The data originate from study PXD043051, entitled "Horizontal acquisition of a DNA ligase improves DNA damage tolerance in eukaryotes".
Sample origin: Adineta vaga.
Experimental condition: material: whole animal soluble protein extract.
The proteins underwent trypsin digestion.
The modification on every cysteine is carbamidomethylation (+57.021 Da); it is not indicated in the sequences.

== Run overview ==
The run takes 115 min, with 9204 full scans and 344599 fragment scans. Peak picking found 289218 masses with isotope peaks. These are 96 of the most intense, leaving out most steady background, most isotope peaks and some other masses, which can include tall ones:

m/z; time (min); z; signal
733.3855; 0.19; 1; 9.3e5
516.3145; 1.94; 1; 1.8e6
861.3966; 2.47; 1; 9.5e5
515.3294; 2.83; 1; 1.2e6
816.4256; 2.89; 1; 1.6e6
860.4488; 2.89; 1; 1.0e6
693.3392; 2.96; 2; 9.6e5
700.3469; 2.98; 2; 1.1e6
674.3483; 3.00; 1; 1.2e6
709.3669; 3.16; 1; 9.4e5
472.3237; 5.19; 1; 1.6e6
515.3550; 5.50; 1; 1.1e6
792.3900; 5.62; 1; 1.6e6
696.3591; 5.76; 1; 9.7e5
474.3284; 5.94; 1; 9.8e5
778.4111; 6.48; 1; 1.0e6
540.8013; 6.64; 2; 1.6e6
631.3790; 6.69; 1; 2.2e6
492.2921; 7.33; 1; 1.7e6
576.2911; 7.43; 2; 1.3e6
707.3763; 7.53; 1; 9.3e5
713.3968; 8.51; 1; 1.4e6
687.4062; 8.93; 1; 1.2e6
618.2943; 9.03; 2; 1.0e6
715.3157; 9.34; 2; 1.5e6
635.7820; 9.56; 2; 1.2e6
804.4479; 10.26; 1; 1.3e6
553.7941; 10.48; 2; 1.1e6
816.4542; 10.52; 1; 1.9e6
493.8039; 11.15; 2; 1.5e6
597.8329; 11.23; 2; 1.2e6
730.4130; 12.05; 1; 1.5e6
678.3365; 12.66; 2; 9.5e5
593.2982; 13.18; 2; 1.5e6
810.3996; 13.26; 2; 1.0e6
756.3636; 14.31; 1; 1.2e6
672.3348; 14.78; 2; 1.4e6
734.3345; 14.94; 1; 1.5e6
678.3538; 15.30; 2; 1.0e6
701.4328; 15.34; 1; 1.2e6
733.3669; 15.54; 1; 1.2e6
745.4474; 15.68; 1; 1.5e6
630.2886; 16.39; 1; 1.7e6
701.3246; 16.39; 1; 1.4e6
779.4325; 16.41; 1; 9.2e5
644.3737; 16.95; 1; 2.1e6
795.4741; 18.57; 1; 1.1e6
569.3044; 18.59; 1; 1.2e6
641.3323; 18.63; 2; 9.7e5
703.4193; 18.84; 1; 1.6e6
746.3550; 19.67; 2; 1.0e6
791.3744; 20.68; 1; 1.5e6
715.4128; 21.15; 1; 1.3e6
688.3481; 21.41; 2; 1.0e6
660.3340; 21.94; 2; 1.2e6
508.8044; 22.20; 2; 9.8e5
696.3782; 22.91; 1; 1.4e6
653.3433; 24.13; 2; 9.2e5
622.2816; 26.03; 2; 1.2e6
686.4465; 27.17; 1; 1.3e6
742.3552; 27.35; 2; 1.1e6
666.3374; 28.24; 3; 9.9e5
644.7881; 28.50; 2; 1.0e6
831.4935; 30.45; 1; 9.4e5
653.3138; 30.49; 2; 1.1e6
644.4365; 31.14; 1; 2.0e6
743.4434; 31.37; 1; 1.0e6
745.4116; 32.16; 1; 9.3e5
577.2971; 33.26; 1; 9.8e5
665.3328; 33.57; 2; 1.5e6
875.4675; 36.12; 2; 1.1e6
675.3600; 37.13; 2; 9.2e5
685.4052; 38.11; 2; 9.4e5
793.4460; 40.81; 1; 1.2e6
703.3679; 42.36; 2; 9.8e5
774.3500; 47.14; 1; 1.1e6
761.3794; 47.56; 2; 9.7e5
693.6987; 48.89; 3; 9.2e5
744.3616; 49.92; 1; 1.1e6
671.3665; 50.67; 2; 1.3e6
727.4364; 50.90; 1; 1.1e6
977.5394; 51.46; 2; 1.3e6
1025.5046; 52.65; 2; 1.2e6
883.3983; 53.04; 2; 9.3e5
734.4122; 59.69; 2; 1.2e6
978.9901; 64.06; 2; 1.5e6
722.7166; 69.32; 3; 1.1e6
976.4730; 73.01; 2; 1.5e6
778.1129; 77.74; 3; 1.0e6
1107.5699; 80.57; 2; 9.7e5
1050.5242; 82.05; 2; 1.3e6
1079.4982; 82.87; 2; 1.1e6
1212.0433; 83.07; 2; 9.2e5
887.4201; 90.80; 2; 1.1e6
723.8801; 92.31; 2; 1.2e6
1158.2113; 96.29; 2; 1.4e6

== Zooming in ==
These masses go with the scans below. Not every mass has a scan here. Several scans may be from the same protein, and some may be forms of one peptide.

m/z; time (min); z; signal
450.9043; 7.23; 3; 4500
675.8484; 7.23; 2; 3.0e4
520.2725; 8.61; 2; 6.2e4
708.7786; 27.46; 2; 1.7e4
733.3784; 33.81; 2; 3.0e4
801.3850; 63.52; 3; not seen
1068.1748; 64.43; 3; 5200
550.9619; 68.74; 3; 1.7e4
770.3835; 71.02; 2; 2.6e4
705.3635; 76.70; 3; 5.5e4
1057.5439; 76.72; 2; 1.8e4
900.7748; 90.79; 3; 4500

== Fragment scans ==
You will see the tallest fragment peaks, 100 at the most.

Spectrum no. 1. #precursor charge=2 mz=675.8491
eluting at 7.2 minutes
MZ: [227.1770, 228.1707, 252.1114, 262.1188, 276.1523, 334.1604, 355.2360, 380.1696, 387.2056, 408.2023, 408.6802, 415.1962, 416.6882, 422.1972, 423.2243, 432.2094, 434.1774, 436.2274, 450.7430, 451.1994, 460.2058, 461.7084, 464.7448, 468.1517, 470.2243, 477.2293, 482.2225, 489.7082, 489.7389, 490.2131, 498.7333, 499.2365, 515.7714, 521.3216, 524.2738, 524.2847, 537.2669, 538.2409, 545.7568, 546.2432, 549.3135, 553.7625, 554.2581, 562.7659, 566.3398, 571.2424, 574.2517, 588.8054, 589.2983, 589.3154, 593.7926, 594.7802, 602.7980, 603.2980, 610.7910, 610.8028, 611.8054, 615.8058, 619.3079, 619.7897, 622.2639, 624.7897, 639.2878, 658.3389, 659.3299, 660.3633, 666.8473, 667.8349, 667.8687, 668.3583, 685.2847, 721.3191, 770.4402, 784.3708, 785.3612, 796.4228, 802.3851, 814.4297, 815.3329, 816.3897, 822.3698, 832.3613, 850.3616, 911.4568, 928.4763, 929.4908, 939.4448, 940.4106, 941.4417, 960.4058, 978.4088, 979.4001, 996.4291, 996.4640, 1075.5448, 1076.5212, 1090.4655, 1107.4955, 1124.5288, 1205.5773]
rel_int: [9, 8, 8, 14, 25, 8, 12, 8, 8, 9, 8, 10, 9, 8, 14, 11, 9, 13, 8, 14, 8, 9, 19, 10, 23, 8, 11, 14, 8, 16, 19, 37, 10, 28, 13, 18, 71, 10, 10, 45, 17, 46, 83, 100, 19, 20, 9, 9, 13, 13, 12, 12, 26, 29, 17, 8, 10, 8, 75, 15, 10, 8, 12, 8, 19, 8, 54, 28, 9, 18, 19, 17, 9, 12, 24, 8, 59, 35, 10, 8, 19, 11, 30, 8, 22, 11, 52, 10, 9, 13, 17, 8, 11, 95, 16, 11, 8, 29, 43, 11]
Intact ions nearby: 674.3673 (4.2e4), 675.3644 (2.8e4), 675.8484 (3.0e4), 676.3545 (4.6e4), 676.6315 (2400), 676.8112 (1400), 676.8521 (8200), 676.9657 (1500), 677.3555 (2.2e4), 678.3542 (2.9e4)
Possible identities:
  LLQGHQHNFEK [near certain, 99%]
Protein: Pyruvate kinase (XAT740_LOCUS15927, A0A814KNN7, Adineta ricciae)
Fragment ions:
ion	m/z
b2	227.1770
int(HN)	252.1114
int(NF)	262.1188
y2	276.1523
b3	355.2360
int(QHN)	380.1696
y3	423.2243
int(LQGH)	436.2274
int(GHQH)	460.2058
y7-NH3 2+	461.7084
b8 2+	464.7448
y7 2+	470.2243
y8 2+	498.7333
a5	521.3216
y4	537.2669
b5	549.3135
y9-H2O 2+	553.7625
y9-NH3 2+	554.2581
y9 2+	562.7659
b10-H2O 2+	593.7926
b10 2+	602.7980
b10 2+ isotope	603.2980
y10-NH3 2+	610.7910
y10 2+	619.3079
parent-H2O 2+	666.8473
y6-H2O	784.3708
y6-NH3	785.3612
b7-H2O	796.4228
y6	802.3851
b7	814.4297
b8-NH3	911.4568
b8	928.4763
y7	939.4448
y8	996.4640
b9	1075.5448
y9-NH3	1107.4955
y9	1124.5288

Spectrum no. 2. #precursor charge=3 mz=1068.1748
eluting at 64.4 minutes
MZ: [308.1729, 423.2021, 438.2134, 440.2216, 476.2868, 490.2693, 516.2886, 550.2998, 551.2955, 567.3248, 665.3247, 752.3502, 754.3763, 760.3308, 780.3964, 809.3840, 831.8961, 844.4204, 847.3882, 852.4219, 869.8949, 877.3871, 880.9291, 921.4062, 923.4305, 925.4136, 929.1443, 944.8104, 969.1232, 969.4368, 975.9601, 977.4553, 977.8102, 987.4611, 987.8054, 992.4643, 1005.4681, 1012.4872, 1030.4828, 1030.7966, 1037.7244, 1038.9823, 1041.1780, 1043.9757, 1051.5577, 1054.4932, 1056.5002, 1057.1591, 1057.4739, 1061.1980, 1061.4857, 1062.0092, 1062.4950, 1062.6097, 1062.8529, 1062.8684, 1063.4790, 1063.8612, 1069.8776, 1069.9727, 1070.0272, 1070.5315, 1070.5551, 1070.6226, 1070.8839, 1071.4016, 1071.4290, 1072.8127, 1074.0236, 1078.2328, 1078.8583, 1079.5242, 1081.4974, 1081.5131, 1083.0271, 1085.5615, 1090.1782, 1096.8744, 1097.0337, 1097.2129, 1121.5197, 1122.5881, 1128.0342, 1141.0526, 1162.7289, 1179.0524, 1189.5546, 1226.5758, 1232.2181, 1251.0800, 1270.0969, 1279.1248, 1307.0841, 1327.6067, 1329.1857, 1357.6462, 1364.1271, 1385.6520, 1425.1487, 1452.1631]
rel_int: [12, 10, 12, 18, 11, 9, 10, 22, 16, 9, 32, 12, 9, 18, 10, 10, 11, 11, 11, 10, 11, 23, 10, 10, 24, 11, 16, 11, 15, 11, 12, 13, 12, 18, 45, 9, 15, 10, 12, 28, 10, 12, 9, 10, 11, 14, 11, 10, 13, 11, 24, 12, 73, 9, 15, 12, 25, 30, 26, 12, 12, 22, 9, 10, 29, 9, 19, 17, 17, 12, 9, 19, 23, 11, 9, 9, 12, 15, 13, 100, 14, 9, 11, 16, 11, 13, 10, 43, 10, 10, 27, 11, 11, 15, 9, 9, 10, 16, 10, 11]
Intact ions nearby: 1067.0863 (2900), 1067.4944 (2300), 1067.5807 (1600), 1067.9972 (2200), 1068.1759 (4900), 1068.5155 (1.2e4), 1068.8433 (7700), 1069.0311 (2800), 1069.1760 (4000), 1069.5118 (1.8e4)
Possible identities:
  LEGHLDSPTGLELSHDGSYLASNSMDSTIR [very likely, 90%]
Protein: Pyruvate kinase (XAT740_LOCUS15927, A0A814KNN7, Adineta ricciae)
Fragment ions:
ion	m/z
int(GHL)	308.1729
int(GHLD)	423.2021
y4	476.2868
b5	550.2998
b6	665.3247
b7	752.3502
y7	809.3840
y16 2+	877.3871
y8	923.4305
y18 2+	977.4553
y28 3+	987.4611
y9-H2O	992.4643
y29 3+	1030.4828
parent-NH3 3+	1062.4950
y10-H2O	1063.4790
y10	1081.4974
b21 2+	1097.0337
y12	1357.6462
b26 2+	1364.1271
y27 2+	1452.1631

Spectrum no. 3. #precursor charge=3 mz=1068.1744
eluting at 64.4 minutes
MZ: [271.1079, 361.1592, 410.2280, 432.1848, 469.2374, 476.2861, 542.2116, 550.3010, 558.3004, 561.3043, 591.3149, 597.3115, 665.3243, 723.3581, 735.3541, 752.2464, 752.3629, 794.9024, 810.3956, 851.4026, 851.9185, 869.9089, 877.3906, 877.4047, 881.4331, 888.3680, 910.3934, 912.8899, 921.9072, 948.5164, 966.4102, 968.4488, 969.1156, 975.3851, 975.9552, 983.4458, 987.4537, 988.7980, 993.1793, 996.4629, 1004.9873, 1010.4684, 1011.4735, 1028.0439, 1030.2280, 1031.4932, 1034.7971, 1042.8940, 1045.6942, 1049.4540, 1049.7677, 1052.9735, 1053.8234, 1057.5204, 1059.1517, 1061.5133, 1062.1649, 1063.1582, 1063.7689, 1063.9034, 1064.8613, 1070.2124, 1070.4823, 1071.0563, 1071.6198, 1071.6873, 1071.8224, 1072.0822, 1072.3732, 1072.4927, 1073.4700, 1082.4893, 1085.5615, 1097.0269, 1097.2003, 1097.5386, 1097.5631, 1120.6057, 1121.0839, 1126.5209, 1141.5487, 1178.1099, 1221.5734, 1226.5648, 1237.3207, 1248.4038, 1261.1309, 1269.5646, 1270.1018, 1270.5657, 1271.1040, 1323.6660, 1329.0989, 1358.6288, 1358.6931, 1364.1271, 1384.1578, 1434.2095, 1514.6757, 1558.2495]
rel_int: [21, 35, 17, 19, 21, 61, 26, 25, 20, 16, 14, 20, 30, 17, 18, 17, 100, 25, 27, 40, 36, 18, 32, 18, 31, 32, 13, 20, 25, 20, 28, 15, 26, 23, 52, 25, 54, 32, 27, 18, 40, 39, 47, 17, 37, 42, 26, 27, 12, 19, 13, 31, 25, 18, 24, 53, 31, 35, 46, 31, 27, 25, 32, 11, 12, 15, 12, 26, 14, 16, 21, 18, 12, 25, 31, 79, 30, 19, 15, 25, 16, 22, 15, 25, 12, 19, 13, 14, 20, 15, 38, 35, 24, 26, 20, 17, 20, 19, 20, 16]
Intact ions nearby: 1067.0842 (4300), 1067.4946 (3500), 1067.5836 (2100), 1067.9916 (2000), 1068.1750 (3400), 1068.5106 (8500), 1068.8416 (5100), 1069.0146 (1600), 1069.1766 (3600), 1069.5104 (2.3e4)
Same precursor as scan 2 and at about the same time. Shared peaks include that scan's b5, b6, b7, b21 2+, b26 2+, y4 and y16 2+.
Possible identities:
  LEGHLDSPTGLELSHDGSYLASNSMDSTIR [very likely, 90%]
Protein: Pyruvate kinase (XAT740_LOCUS15927, A0A814KNN7, Adineta ricciae)
Fragment ions:
ion	m/z
y4	476.2861
b5	550.3010
y5	591.3149
b6	665.3243
b7	752.3629
b16 2+	851.4026
y16 2+	877.3906
y18-H2O 2+	968.4488
y9	1010.4684
y9 isotope	1011.4735
b20 2+	1061.5133
parent-H2O 3+	1062.1649
b21 2+	1097.0269
b26 2+	1364.1271
b29 2+	1514.6757

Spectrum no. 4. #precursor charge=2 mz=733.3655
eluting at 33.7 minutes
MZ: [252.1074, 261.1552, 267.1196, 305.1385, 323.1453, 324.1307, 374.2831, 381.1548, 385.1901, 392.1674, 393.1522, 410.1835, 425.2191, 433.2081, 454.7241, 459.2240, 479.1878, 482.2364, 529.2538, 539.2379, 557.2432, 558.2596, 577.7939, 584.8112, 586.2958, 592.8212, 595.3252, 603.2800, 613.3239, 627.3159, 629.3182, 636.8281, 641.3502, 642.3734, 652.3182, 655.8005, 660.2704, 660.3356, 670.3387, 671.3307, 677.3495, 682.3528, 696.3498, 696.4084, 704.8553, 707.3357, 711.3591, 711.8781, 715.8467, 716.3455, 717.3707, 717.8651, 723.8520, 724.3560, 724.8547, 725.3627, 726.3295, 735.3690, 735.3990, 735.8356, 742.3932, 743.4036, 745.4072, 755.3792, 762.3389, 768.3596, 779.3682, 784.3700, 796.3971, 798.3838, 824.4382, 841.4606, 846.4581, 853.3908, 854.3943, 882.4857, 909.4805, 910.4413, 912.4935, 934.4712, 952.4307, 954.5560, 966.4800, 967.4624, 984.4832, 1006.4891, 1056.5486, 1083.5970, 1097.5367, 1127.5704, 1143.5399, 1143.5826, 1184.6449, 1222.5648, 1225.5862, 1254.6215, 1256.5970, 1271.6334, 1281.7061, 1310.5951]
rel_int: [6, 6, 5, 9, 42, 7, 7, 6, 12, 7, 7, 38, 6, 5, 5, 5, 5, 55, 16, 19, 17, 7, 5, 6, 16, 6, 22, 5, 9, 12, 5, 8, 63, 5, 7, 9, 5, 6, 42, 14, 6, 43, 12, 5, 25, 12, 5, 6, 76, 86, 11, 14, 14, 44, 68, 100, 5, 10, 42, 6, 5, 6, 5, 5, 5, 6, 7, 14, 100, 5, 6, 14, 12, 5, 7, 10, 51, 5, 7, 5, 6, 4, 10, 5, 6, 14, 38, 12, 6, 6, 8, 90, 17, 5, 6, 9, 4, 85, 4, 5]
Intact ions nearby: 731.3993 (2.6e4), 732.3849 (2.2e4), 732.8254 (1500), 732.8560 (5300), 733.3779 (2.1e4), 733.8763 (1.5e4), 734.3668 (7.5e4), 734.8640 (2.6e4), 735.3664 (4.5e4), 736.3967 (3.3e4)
Possible identities:
  GHQSFINSIGYSR [near certain, 99%]
Protein: Pyruvate kinase (XAT740_LOCUS15927, A0A814KNN7, Adineta ricciae)
Fragment ions:
ion	m/z
b3-H2O	305.1385
b3	323.1453
b4-H2O	392.1674
b4-NH3	393.1522
b4	410.1835
y3	425.2191
y4	482.2364
a5	529.2538
b5-H2O	539.2379
b5	557.2432
y5	595.3252
y11-H2O 2+	627.3159
b6-H2O	652.3182
b6	670.3387
y6	682.3528
y12-NH3 2+	696.3498
y12 2+	704.8553
parent-H2O 2+	724.3560
parent-NH3 2+	724.8547
parent-NH3 2+ isotope	725.3627
y7-NH3	779.3682
b7	784.3700
y7	796.3971
b8-H2O	853.3908
b8-NH3	854.3943
y8	909.4805
b9-H2O	966.4800
b9-NH3	967.4624
b9	984.4832
y9	1056.5486
y10	1143.5826
y11-NH3	1254.6215
y11	1271.6334

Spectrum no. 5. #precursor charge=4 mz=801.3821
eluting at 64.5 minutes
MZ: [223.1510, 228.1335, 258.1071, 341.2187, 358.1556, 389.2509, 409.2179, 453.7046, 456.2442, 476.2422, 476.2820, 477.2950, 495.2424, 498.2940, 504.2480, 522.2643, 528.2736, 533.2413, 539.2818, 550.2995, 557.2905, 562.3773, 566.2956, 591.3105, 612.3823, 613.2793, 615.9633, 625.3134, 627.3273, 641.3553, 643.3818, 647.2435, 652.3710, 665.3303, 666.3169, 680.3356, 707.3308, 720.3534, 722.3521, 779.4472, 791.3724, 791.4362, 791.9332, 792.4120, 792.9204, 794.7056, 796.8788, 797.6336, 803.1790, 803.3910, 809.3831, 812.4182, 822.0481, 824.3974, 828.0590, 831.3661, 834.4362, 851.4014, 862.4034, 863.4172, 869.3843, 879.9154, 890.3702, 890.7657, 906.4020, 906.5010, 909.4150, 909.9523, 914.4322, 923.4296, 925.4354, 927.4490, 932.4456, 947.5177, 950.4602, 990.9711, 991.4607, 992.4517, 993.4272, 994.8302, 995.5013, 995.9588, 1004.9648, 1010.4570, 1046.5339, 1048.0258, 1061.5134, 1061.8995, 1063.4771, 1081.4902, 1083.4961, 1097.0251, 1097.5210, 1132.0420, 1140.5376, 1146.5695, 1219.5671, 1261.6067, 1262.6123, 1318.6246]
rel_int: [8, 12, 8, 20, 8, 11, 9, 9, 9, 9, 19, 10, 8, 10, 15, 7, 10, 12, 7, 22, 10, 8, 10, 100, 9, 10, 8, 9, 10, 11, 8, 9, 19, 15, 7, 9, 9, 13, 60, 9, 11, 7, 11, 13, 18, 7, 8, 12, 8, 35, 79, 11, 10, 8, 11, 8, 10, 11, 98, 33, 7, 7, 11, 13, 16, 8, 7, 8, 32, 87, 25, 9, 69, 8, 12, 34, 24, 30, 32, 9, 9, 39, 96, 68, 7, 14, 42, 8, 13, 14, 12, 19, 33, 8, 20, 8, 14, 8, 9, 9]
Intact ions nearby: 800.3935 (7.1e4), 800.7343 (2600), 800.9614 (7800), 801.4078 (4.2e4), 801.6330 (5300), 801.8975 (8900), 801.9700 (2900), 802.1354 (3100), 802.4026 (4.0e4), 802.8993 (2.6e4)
Same neutral mass as scan 3, in a different charge state and at about the same time. The peaks in common include scan 3's b5, b6, b16 2+, b20 2+, b21 2+, y4, y5 and y9.
Possible identities:
  LEGHLDSPTGLELSHDGSYLASNSMDSTIR [near certain, 99%]
Protein: Pyruvate kinase (XAT740_LOCUS15927, A0A814KNN7, Adineta ricciae)
Fragment ions:
ion	m/z
y3	389.2509
y8-NH3 2+	453.7046
y4	476.2820
b10-H2O 2+	495.2424
b10 2+	504.2480
b5	550.2995
y5	591.3105
b18 3+	615.9633
b12 2+	625.3134
b6	665.3303
y6	722.3521
y7-H2O	791.3724
parent-H2O 4+	796.8788
y7	809.3831
b16 2+	851.4014
b17 2+	879.9154
y8-NH3	906.4020
b18-H2O 2+	914.4322
y8	923.4296
b9-H2O	932.4456
b9	950.4602
y9-H2O	992.4517
y9-NH3	993.4272
b19-H2O 2+	995.9588
b19 2+	1004.9648
y9	1010.4570
b20 2+	1061.5134
y10-H2O	1063.4771
y10	1081.4902
b21 2+	1097.0251
b21 2+ isotope	1097.5210
b22 2+	1140.5376

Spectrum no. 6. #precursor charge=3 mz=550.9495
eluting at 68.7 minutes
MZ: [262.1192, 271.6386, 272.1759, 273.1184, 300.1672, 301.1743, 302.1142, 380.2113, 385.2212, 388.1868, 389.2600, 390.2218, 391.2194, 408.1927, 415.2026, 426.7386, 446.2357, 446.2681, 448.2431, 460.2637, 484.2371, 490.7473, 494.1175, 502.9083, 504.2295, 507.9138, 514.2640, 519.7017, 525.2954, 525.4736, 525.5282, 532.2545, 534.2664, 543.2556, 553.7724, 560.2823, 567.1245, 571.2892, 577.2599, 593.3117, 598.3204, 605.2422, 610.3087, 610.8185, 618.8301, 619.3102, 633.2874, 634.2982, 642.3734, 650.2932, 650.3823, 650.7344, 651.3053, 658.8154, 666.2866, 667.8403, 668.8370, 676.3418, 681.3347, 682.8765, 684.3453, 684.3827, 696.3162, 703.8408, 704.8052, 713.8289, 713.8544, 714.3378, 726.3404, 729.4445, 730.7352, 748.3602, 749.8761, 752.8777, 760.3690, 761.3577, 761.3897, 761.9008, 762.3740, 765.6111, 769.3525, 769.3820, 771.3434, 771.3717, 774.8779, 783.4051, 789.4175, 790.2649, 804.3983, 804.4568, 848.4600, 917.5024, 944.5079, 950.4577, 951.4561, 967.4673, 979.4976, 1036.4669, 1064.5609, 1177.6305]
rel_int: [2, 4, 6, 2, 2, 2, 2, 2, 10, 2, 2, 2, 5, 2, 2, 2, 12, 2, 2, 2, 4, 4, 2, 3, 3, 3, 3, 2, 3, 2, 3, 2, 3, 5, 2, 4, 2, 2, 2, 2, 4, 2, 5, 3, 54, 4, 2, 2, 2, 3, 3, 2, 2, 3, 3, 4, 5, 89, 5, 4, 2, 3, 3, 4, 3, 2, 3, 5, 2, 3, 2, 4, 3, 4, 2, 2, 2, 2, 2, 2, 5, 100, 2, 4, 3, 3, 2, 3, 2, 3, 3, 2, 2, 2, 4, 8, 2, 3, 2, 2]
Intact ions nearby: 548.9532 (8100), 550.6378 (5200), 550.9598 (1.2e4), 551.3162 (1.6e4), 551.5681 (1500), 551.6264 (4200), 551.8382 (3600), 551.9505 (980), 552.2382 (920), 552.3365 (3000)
Possible identities:
  IWDIRPYFNGVDR [near certain, 99%]
Protein: Pyruvate kinase (XAT740_LOCUS15927, A0A814KNN7, Adineta ricciae)
Fragment ions:
ion	m/z
int(FN)	262.1192
y5-H2O 2+	271.6386
a2	272.1759
y2-NH3	273.1184
b2	300.1672
int(WD)	302.1142
int(DIR)	385.2212
b6 2+	391.2194
int(PYF)	408.1927
b3	415.2026
y4	446.2357
y8 2+	484.2371
y5-NH3	543.2556
y9-NH3 2+	553.7724
y5	560.2823
y10-NH3 2+	610.3087
y10 2+	618.8301
y11-NH3 2+	667.8403
y11 2+	676.3418
b5	684.3827
y12-H2O 2+	760.3690
y12 2+	769.3820
b7	944.5079
y8	967.4673

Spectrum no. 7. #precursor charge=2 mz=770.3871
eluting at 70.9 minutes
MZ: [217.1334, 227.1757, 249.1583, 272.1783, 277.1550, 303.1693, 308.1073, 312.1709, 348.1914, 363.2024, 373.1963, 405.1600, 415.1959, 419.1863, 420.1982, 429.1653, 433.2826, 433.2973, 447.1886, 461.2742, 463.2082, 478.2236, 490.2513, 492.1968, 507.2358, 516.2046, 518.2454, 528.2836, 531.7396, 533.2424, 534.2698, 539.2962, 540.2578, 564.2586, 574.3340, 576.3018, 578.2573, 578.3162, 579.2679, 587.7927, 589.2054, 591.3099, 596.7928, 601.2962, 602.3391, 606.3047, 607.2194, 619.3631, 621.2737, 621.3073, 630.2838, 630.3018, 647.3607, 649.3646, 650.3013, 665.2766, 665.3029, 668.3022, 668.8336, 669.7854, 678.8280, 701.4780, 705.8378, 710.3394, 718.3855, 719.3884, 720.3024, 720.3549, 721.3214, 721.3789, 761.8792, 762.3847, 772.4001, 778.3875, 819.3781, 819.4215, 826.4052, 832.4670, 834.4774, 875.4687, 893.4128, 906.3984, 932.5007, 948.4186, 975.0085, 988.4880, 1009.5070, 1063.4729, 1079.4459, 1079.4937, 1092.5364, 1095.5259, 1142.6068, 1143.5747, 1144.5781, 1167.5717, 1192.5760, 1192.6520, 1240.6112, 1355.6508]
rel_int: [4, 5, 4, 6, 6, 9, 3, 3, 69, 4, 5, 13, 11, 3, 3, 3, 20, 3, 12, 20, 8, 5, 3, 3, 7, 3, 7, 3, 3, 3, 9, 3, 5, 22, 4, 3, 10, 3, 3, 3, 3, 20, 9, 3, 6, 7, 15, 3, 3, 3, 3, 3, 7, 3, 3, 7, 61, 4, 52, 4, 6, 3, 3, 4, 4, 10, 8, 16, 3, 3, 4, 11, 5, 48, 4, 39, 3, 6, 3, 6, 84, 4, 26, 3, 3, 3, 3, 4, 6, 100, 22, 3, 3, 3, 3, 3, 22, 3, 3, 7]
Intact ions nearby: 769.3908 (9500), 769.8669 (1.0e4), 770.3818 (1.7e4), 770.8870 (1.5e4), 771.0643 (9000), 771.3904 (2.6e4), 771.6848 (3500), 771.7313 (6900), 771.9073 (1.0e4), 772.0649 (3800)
Possible identities:
  LAYIWDITTCQR [near certain, 99%]
Protein: Pyruvate kinase (XAT740_LOCUS15927, A0A814KNN7, Adineta ricciae)
Fragment ions:
ion	m/z
int(YI-CO)	249.1583
int(YI)	277.1550
b3	348.1914
int(IWD)	415.1959
a4	433.2826
b4	461.2742
y3	463.2082
int(IWDI)	528.2836
y8-NH3 2+	531.7396
int(AYIW)	534.2698
y8 2+	540.2578
y4	564.2586
int(YIWD)	578.2573
y9-H2O 2+	587.7927
y9 2+	596.7928
a5	619.3631
b5	647.3607
y5	665.3029
parent-NH3 2+	761.8792
b6	762.3847
y6	778.3875
b7	875.4687
y7	893.4128
y8	1079.4937
y9	1192.5760
y10	1355.6508

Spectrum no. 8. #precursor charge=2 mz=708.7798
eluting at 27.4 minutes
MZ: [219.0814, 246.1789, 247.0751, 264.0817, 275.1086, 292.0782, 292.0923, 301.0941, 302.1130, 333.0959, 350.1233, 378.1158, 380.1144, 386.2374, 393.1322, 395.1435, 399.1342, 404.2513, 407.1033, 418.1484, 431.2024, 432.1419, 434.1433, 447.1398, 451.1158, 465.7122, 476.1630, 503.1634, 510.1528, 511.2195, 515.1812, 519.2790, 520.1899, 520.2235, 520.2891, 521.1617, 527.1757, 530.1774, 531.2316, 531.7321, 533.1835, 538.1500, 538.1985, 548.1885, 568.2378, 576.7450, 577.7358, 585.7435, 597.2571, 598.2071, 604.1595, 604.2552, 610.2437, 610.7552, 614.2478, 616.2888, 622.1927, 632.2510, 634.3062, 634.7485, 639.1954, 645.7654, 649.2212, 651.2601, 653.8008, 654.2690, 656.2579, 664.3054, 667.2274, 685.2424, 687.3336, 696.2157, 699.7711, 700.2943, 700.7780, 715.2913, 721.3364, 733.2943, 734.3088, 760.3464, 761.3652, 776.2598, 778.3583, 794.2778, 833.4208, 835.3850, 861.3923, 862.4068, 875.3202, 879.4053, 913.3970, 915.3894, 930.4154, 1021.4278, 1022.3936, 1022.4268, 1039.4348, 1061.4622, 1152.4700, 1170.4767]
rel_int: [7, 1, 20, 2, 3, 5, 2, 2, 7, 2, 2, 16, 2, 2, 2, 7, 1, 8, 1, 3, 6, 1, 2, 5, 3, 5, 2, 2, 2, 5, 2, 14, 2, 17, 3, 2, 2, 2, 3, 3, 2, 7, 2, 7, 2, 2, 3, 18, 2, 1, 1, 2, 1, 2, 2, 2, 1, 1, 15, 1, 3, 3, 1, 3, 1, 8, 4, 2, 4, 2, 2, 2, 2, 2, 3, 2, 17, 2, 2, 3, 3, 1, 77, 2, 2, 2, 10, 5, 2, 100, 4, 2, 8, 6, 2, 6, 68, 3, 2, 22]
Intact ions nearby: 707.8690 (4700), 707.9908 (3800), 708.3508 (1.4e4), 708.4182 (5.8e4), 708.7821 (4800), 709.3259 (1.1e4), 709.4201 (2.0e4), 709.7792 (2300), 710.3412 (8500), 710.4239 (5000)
Possible identities:
  DMMCTGSDDGTVK [near certain, 99%]
Protein: Pyruvate kinase (XAT740_LOCUS15927, A0A814KNN7, Adineta ricciae)
Fragment ions:
ion	m/z
a2	219.0814
y2	246.1789
b2	247.0751
int(MC-CO)	264.0817
int(MC)	292.0782
a3	350.1233
b3	378.1158
y4-H2O	386.2374
y4	404.2513
y9-H2O 2+	431.2024
a4	510.1528
y10-H2O 2+	511.2195
y5	519.2790
y10 2+	520.2235
b4	538.1500
y11 2+	585.7435
y6-H2O	616.2888
y6	634.3062
b5	639.1954
y12 2+	651.2601
b6	696.2157
parent-H2O 2+	699.7711
y7	721.3364
y8-H2O	760.3464
y8	778.3583
y9-H2O	861.3923
y9	879.4053
y10-H2O	1021.4278
y10-H2O isotope	1022.4268
y10	1039.4348
y11-H2O	1152.4700
y11	1170.4767

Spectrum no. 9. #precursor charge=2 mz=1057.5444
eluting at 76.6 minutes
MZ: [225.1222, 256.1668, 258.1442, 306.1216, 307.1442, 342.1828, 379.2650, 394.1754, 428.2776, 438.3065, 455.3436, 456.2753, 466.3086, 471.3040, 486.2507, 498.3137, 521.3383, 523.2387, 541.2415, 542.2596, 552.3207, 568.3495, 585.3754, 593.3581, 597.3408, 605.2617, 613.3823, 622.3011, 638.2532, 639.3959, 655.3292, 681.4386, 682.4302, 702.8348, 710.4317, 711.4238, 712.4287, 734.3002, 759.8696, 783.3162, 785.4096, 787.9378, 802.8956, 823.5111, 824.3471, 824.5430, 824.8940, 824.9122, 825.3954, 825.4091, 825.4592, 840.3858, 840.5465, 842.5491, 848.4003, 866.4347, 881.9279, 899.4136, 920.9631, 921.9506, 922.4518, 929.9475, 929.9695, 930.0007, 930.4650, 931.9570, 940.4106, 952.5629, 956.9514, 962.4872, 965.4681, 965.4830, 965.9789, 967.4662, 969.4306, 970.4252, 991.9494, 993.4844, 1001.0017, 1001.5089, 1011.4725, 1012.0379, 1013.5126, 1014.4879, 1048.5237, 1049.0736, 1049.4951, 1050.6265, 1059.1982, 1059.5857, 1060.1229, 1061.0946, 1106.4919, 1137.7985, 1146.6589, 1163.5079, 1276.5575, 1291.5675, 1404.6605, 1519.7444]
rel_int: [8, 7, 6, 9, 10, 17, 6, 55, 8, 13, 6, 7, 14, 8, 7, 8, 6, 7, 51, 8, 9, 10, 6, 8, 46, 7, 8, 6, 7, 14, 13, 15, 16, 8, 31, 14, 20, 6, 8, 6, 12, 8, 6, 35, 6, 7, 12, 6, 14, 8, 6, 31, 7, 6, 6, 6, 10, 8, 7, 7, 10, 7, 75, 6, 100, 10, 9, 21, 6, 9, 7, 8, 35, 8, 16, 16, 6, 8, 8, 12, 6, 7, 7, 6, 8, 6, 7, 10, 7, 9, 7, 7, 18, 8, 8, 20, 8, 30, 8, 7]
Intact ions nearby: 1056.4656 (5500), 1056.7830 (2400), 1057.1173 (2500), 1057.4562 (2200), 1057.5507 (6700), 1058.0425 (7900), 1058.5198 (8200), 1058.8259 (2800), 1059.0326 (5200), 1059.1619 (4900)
Possible identities:
  LAAPIMLLQGHEGEIFSCK [near certain, 99%]
Protein: Pyruvate kinase (XAT740_LOCUS15927, A0A814KNN7, Adineta ricciae)
Fragment ions:
ion	m/z
b3	256.1668
y2	307.1442
int(PIM)	342.1828
y3	394.1754
a5	438.3065
b5	466.3086
y4-H2O	523.2387
y4	541.2415
int(PIMLL)	568.3495
b6	597.3408
a7	682.4302
y12 2+	702.8348
b7	710.4317
b8	823.5111
y14 2+	824.8940
y14 2+ isotope	825.3954
y7	840.3858
y16-H2O 2+	920.9631
y16 2+	929.9695
y16 2+ isotope	930.4650
y17-NH3 2+	956.9514
y17 2+	965.4830
y8	969.4306
y8 isotope	970.4252
y18 2+	1001.0017
y18 2+ isotope	1001.5089
parent-H2O 2+	1048.5237
y9	1106.4919
y10	1163.5079
y11	1291.5675
y12	1404.6605

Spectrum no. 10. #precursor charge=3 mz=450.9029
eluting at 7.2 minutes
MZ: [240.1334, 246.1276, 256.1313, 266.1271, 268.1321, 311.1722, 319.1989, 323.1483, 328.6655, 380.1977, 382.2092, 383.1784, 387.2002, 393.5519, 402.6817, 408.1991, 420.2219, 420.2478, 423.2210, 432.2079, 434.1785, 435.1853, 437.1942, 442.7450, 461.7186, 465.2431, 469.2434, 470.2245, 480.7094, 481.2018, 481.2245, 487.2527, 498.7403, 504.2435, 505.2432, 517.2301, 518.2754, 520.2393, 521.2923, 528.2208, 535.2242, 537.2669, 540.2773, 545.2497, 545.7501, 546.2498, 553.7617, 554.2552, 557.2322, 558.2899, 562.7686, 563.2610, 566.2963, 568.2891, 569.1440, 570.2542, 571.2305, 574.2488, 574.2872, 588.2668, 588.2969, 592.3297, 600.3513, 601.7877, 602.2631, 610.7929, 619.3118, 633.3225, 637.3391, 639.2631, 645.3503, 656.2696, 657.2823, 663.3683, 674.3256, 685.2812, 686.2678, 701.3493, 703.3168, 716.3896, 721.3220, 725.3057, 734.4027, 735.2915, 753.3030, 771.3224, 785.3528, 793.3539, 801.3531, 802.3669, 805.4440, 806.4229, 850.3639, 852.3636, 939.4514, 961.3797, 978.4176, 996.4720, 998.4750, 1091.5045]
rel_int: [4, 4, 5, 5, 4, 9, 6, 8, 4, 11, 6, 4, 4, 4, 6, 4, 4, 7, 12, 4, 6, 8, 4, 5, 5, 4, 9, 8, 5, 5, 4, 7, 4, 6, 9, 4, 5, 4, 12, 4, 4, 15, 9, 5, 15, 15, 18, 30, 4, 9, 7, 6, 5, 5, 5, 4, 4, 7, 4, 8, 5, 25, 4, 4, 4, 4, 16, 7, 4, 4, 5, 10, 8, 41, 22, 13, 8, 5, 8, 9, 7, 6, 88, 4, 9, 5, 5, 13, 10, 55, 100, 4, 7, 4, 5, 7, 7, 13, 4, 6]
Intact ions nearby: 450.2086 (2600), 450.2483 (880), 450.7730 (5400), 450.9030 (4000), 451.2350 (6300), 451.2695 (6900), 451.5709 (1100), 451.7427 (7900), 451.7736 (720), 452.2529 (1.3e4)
The same neutral mass as scan 1, in a different charge state and at about the same time. Recurring here: scan 1's y3, y4, y7, y7 2+, y8, y8 2+, y9 2+ and y10 2+.
Possible identities:
  LLQGHQHNFEK [near certain, 99%]
Protein: Pyruvate kinase (XAT740_LOCUS15927, A0A814KNN7, Adineta ricciae)
Fragment ions:
ion	m/z
y5-H2O 2+	328.6655
y3	423.2210
y7-NH3 2+	461.7186
y7 2+	470.2245
y8 2+	498.7403
y4-NH3	520.2393
y4	537.2669
y9-H2O 2+	553.7617
y9-NH3 2+	554.2552
y9 2+	562.7686
y10-NH3 2+	610.7929
y10 2+	619.3118
y5	674.3256
y6-NH3	785.3528
y7	939.4514
y8	996.4720

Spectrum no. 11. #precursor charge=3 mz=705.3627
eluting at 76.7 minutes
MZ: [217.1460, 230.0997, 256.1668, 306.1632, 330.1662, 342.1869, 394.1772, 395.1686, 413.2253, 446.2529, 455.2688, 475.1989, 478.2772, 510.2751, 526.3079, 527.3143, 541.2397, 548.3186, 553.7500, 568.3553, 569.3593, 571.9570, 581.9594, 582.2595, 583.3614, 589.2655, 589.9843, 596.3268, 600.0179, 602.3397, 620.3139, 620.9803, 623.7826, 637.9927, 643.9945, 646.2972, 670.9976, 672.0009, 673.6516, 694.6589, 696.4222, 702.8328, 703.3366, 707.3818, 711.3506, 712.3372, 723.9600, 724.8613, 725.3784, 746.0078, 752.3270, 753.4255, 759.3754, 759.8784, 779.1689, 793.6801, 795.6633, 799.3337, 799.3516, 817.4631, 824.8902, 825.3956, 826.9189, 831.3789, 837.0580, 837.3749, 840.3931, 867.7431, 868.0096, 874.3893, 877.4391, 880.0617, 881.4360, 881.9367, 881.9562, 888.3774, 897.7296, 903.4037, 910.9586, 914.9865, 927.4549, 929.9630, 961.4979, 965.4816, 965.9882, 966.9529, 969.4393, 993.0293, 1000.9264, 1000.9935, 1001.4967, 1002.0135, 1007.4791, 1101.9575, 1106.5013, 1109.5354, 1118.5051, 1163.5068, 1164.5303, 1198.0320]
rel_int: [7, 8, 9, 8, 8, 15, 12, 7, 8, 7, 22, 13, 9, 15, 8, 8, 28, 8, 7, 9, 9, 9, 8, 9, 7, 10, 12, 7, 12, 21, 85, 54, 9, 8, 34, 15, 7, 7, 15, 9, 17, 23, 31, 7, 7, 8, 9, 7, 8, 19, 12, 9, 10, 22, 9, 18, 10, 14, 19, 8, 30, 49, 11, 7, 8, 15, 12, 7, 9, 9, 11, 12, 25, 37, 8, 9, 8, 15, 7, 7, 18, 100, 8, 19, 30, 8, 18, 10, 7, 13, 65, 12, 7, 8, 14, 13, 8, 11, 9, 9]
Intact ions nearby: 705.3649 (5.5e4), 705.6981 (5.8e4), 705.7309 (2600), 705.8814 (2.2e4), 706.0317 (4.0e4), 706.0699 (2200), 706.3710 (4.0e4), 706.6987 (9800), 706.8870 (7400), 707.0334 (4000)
Same neutral mass as scan 9, at another charge and at about the same time. Shared peaks include that scan's y8, y9, y10, y12 2+, y14 2+, y16 2+, y17 2+ and y18 2+.
Possible identities:
  LAAPIMLLQGHEGEIFSCK [near certain, 99%]
Protein: Pyruvate kinase (XAT740_LOCUS15927, A0A814KNN7, Adineta ricciae)
Fragment ions:
ion	m/z
b3	256.1668
int(PIM)	342.1869
y3	394.1772
int(PIML)	455.2688
y4	541.2397
y9 2+	553.7500
int(PIMLL)	568.3553
y10 2+	582.2595
y16 3+	620.3139
y17 3+	643.9945
y11 2+	646.2972
y12 2+	702.8328
y12 2+ isotope	703.3366
y13 2+	759.3754
y14 2+	824.8902
y14 2+ isotope	825.3956
y7	840.3931
y15 2+	881.4360
y15 2+ isotope	881.9367
y16 2+	929.9630
y17 2+	965.4816
y17 2+ isotope	965.9882
y8	969.4393
y18 2+	1000.9935
y9	1106.5013
y10	1163.5068

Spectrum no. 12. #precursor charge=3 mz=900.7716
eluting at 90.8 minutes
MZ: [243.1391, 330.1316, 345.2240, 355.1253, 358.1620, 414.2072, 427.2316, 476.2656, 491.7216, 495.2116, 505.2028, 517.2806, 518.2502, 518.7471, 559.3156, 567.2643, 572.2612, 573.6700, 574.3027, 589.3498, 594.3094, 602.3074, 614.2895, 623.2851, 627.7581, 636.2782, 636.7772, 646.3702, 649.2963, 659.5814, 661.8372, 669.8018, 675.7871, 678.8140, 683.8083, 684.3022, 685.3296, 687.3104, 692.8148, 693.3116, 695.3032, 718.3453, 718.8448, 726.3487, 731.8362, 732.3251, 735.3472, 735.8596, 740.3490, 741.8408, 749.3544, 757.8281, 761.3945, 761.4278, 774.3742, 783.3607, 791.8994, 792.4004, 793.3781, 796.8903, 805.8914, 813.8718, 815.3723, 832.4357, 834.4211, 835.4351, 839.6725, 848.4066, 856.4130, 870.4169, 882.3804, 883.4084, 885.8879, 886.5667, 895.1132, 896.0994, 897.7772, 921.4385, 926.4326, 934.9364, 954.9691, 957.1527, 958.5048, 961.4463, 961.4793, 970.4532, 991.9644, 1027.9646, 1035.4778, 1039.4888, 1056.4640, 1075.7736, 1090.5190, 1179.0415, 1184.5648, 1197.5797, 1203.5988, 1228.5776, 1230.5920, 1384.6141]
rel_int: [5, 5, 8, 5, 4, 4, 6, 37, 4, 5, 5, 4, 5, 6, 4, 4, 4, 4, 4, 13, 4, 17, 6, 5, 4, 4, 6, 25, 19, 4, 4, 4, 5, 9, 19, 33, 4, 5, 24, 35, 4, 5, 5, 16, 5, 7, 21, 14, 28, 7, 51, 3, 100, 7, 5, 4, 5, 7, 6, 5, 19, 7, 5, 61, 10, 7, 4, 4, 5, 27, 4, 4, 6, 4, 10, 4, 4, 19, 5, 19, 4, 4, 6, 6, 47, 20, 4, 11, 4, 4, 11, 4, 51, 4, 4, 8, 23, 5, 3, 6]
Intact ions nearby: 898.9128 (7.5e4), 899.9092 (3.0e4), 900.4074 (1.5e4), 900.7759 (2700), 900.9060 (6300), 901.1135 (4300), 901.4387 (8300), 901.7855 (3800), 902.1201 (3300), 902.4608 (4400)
Possible identities:
  IEN(deam)HQGIQNFDSILEEADGIMVAR [very likely, 95%]
Protein: a variant or close relative of Pyruvate kinase (XAT740_LOCUS15927, A0A814KNN7, Adineta ricciae)
Fragment ions:
ion	m/z
int(EEA)	330.1316
y3	345.2240
b3	358.1620
int(QGIQ)	427.2316
y4	476.2656
b4	495.2116
int(QNFD)	505.2028
b9 2+	518.2502
b9 2+ isotope	518.7471
y5	589.3498
y11 2+	602.3074
b5	623.2851
y6	646.3702
b11 2+	649.2963
b12-H2O 2+	683.8083
b12-NH3 2+	684.3022
b12 2+	692.8148
b12 2+ isotope	693.3116
b13-H2O 2+	740.3490
b13 2+	749.3544
y7	761.3945
b7	793.3781
b14-H2O 2+	796.8903
b14 2+	805.8914
y8	832.4357
b15 2+	870.4169
b8	921.4385
b16-NH3 2+	926.4326
b16 2+	934.9364
b17-H2O 2+	961.4463
y9	961.4793
b17 2+	970.4532
b18 2+	1027.9646
b9	1035.4778
b19 2+	1056.4640
y10	1090.5190
y11	1203.5988
b12	1384.6141

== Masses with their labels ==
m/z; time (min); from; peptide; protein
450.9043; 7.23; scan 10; LLQGHQHNFEK; Pyruvate kinase (A0A814KNN7)
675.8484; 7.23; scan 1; LLQGHQHNFEK; Pyruvate kinase (A0A814KNN7)
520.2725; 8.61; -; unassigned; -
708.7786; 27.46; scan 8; DMMCTGSDDGTVK; Pyruvate kinase (A0A814KNN7)
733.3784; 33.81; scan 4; GHQSFINSIGYSR; Pyruvate kinase (A0A814KNN7)
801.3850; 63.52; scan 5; LEGHLDSPTGLELSHDGSYLASNSMDSTIR; Pyruvate kinase (A0A814KNN7)
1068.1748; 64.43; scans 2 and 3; LEGHLDSPTGLELSHDGSYLASNSMDSTIR; Pyruvate kinase (A0A814KNN7)
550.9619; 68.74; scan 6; IWDIRPYFNGVDR; Pyruvate kinase (A0A814KNN7)
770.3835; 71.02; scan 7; LAYIWDITTCQR; Pyruvate kinase (A0A814KNN7)
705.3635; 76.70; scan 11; LAAPIMLLQGHEGEIFSCK; Pyruvate kinase (A0A814KNN7)
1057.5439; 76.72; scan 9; LAAPIMLLQGHEGEIFSCK; Pyruvate kinase (A0A814KNN7)
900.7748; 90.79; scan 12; IEN(deam)HQGIQNFDSILEEADGIMVAR; a variant or close relative of Pyruvate kinase (A0A814KNN7)

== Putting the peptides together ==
- Scans 1, 2, 3, 4, 5, 6, 7, 8, 9, 10, 11 and 12: 8 peptides of Pyruvate kinase (XAT740_LOCUS15927, A0A814KNN7, Adineta ricciae) or of its close relatives.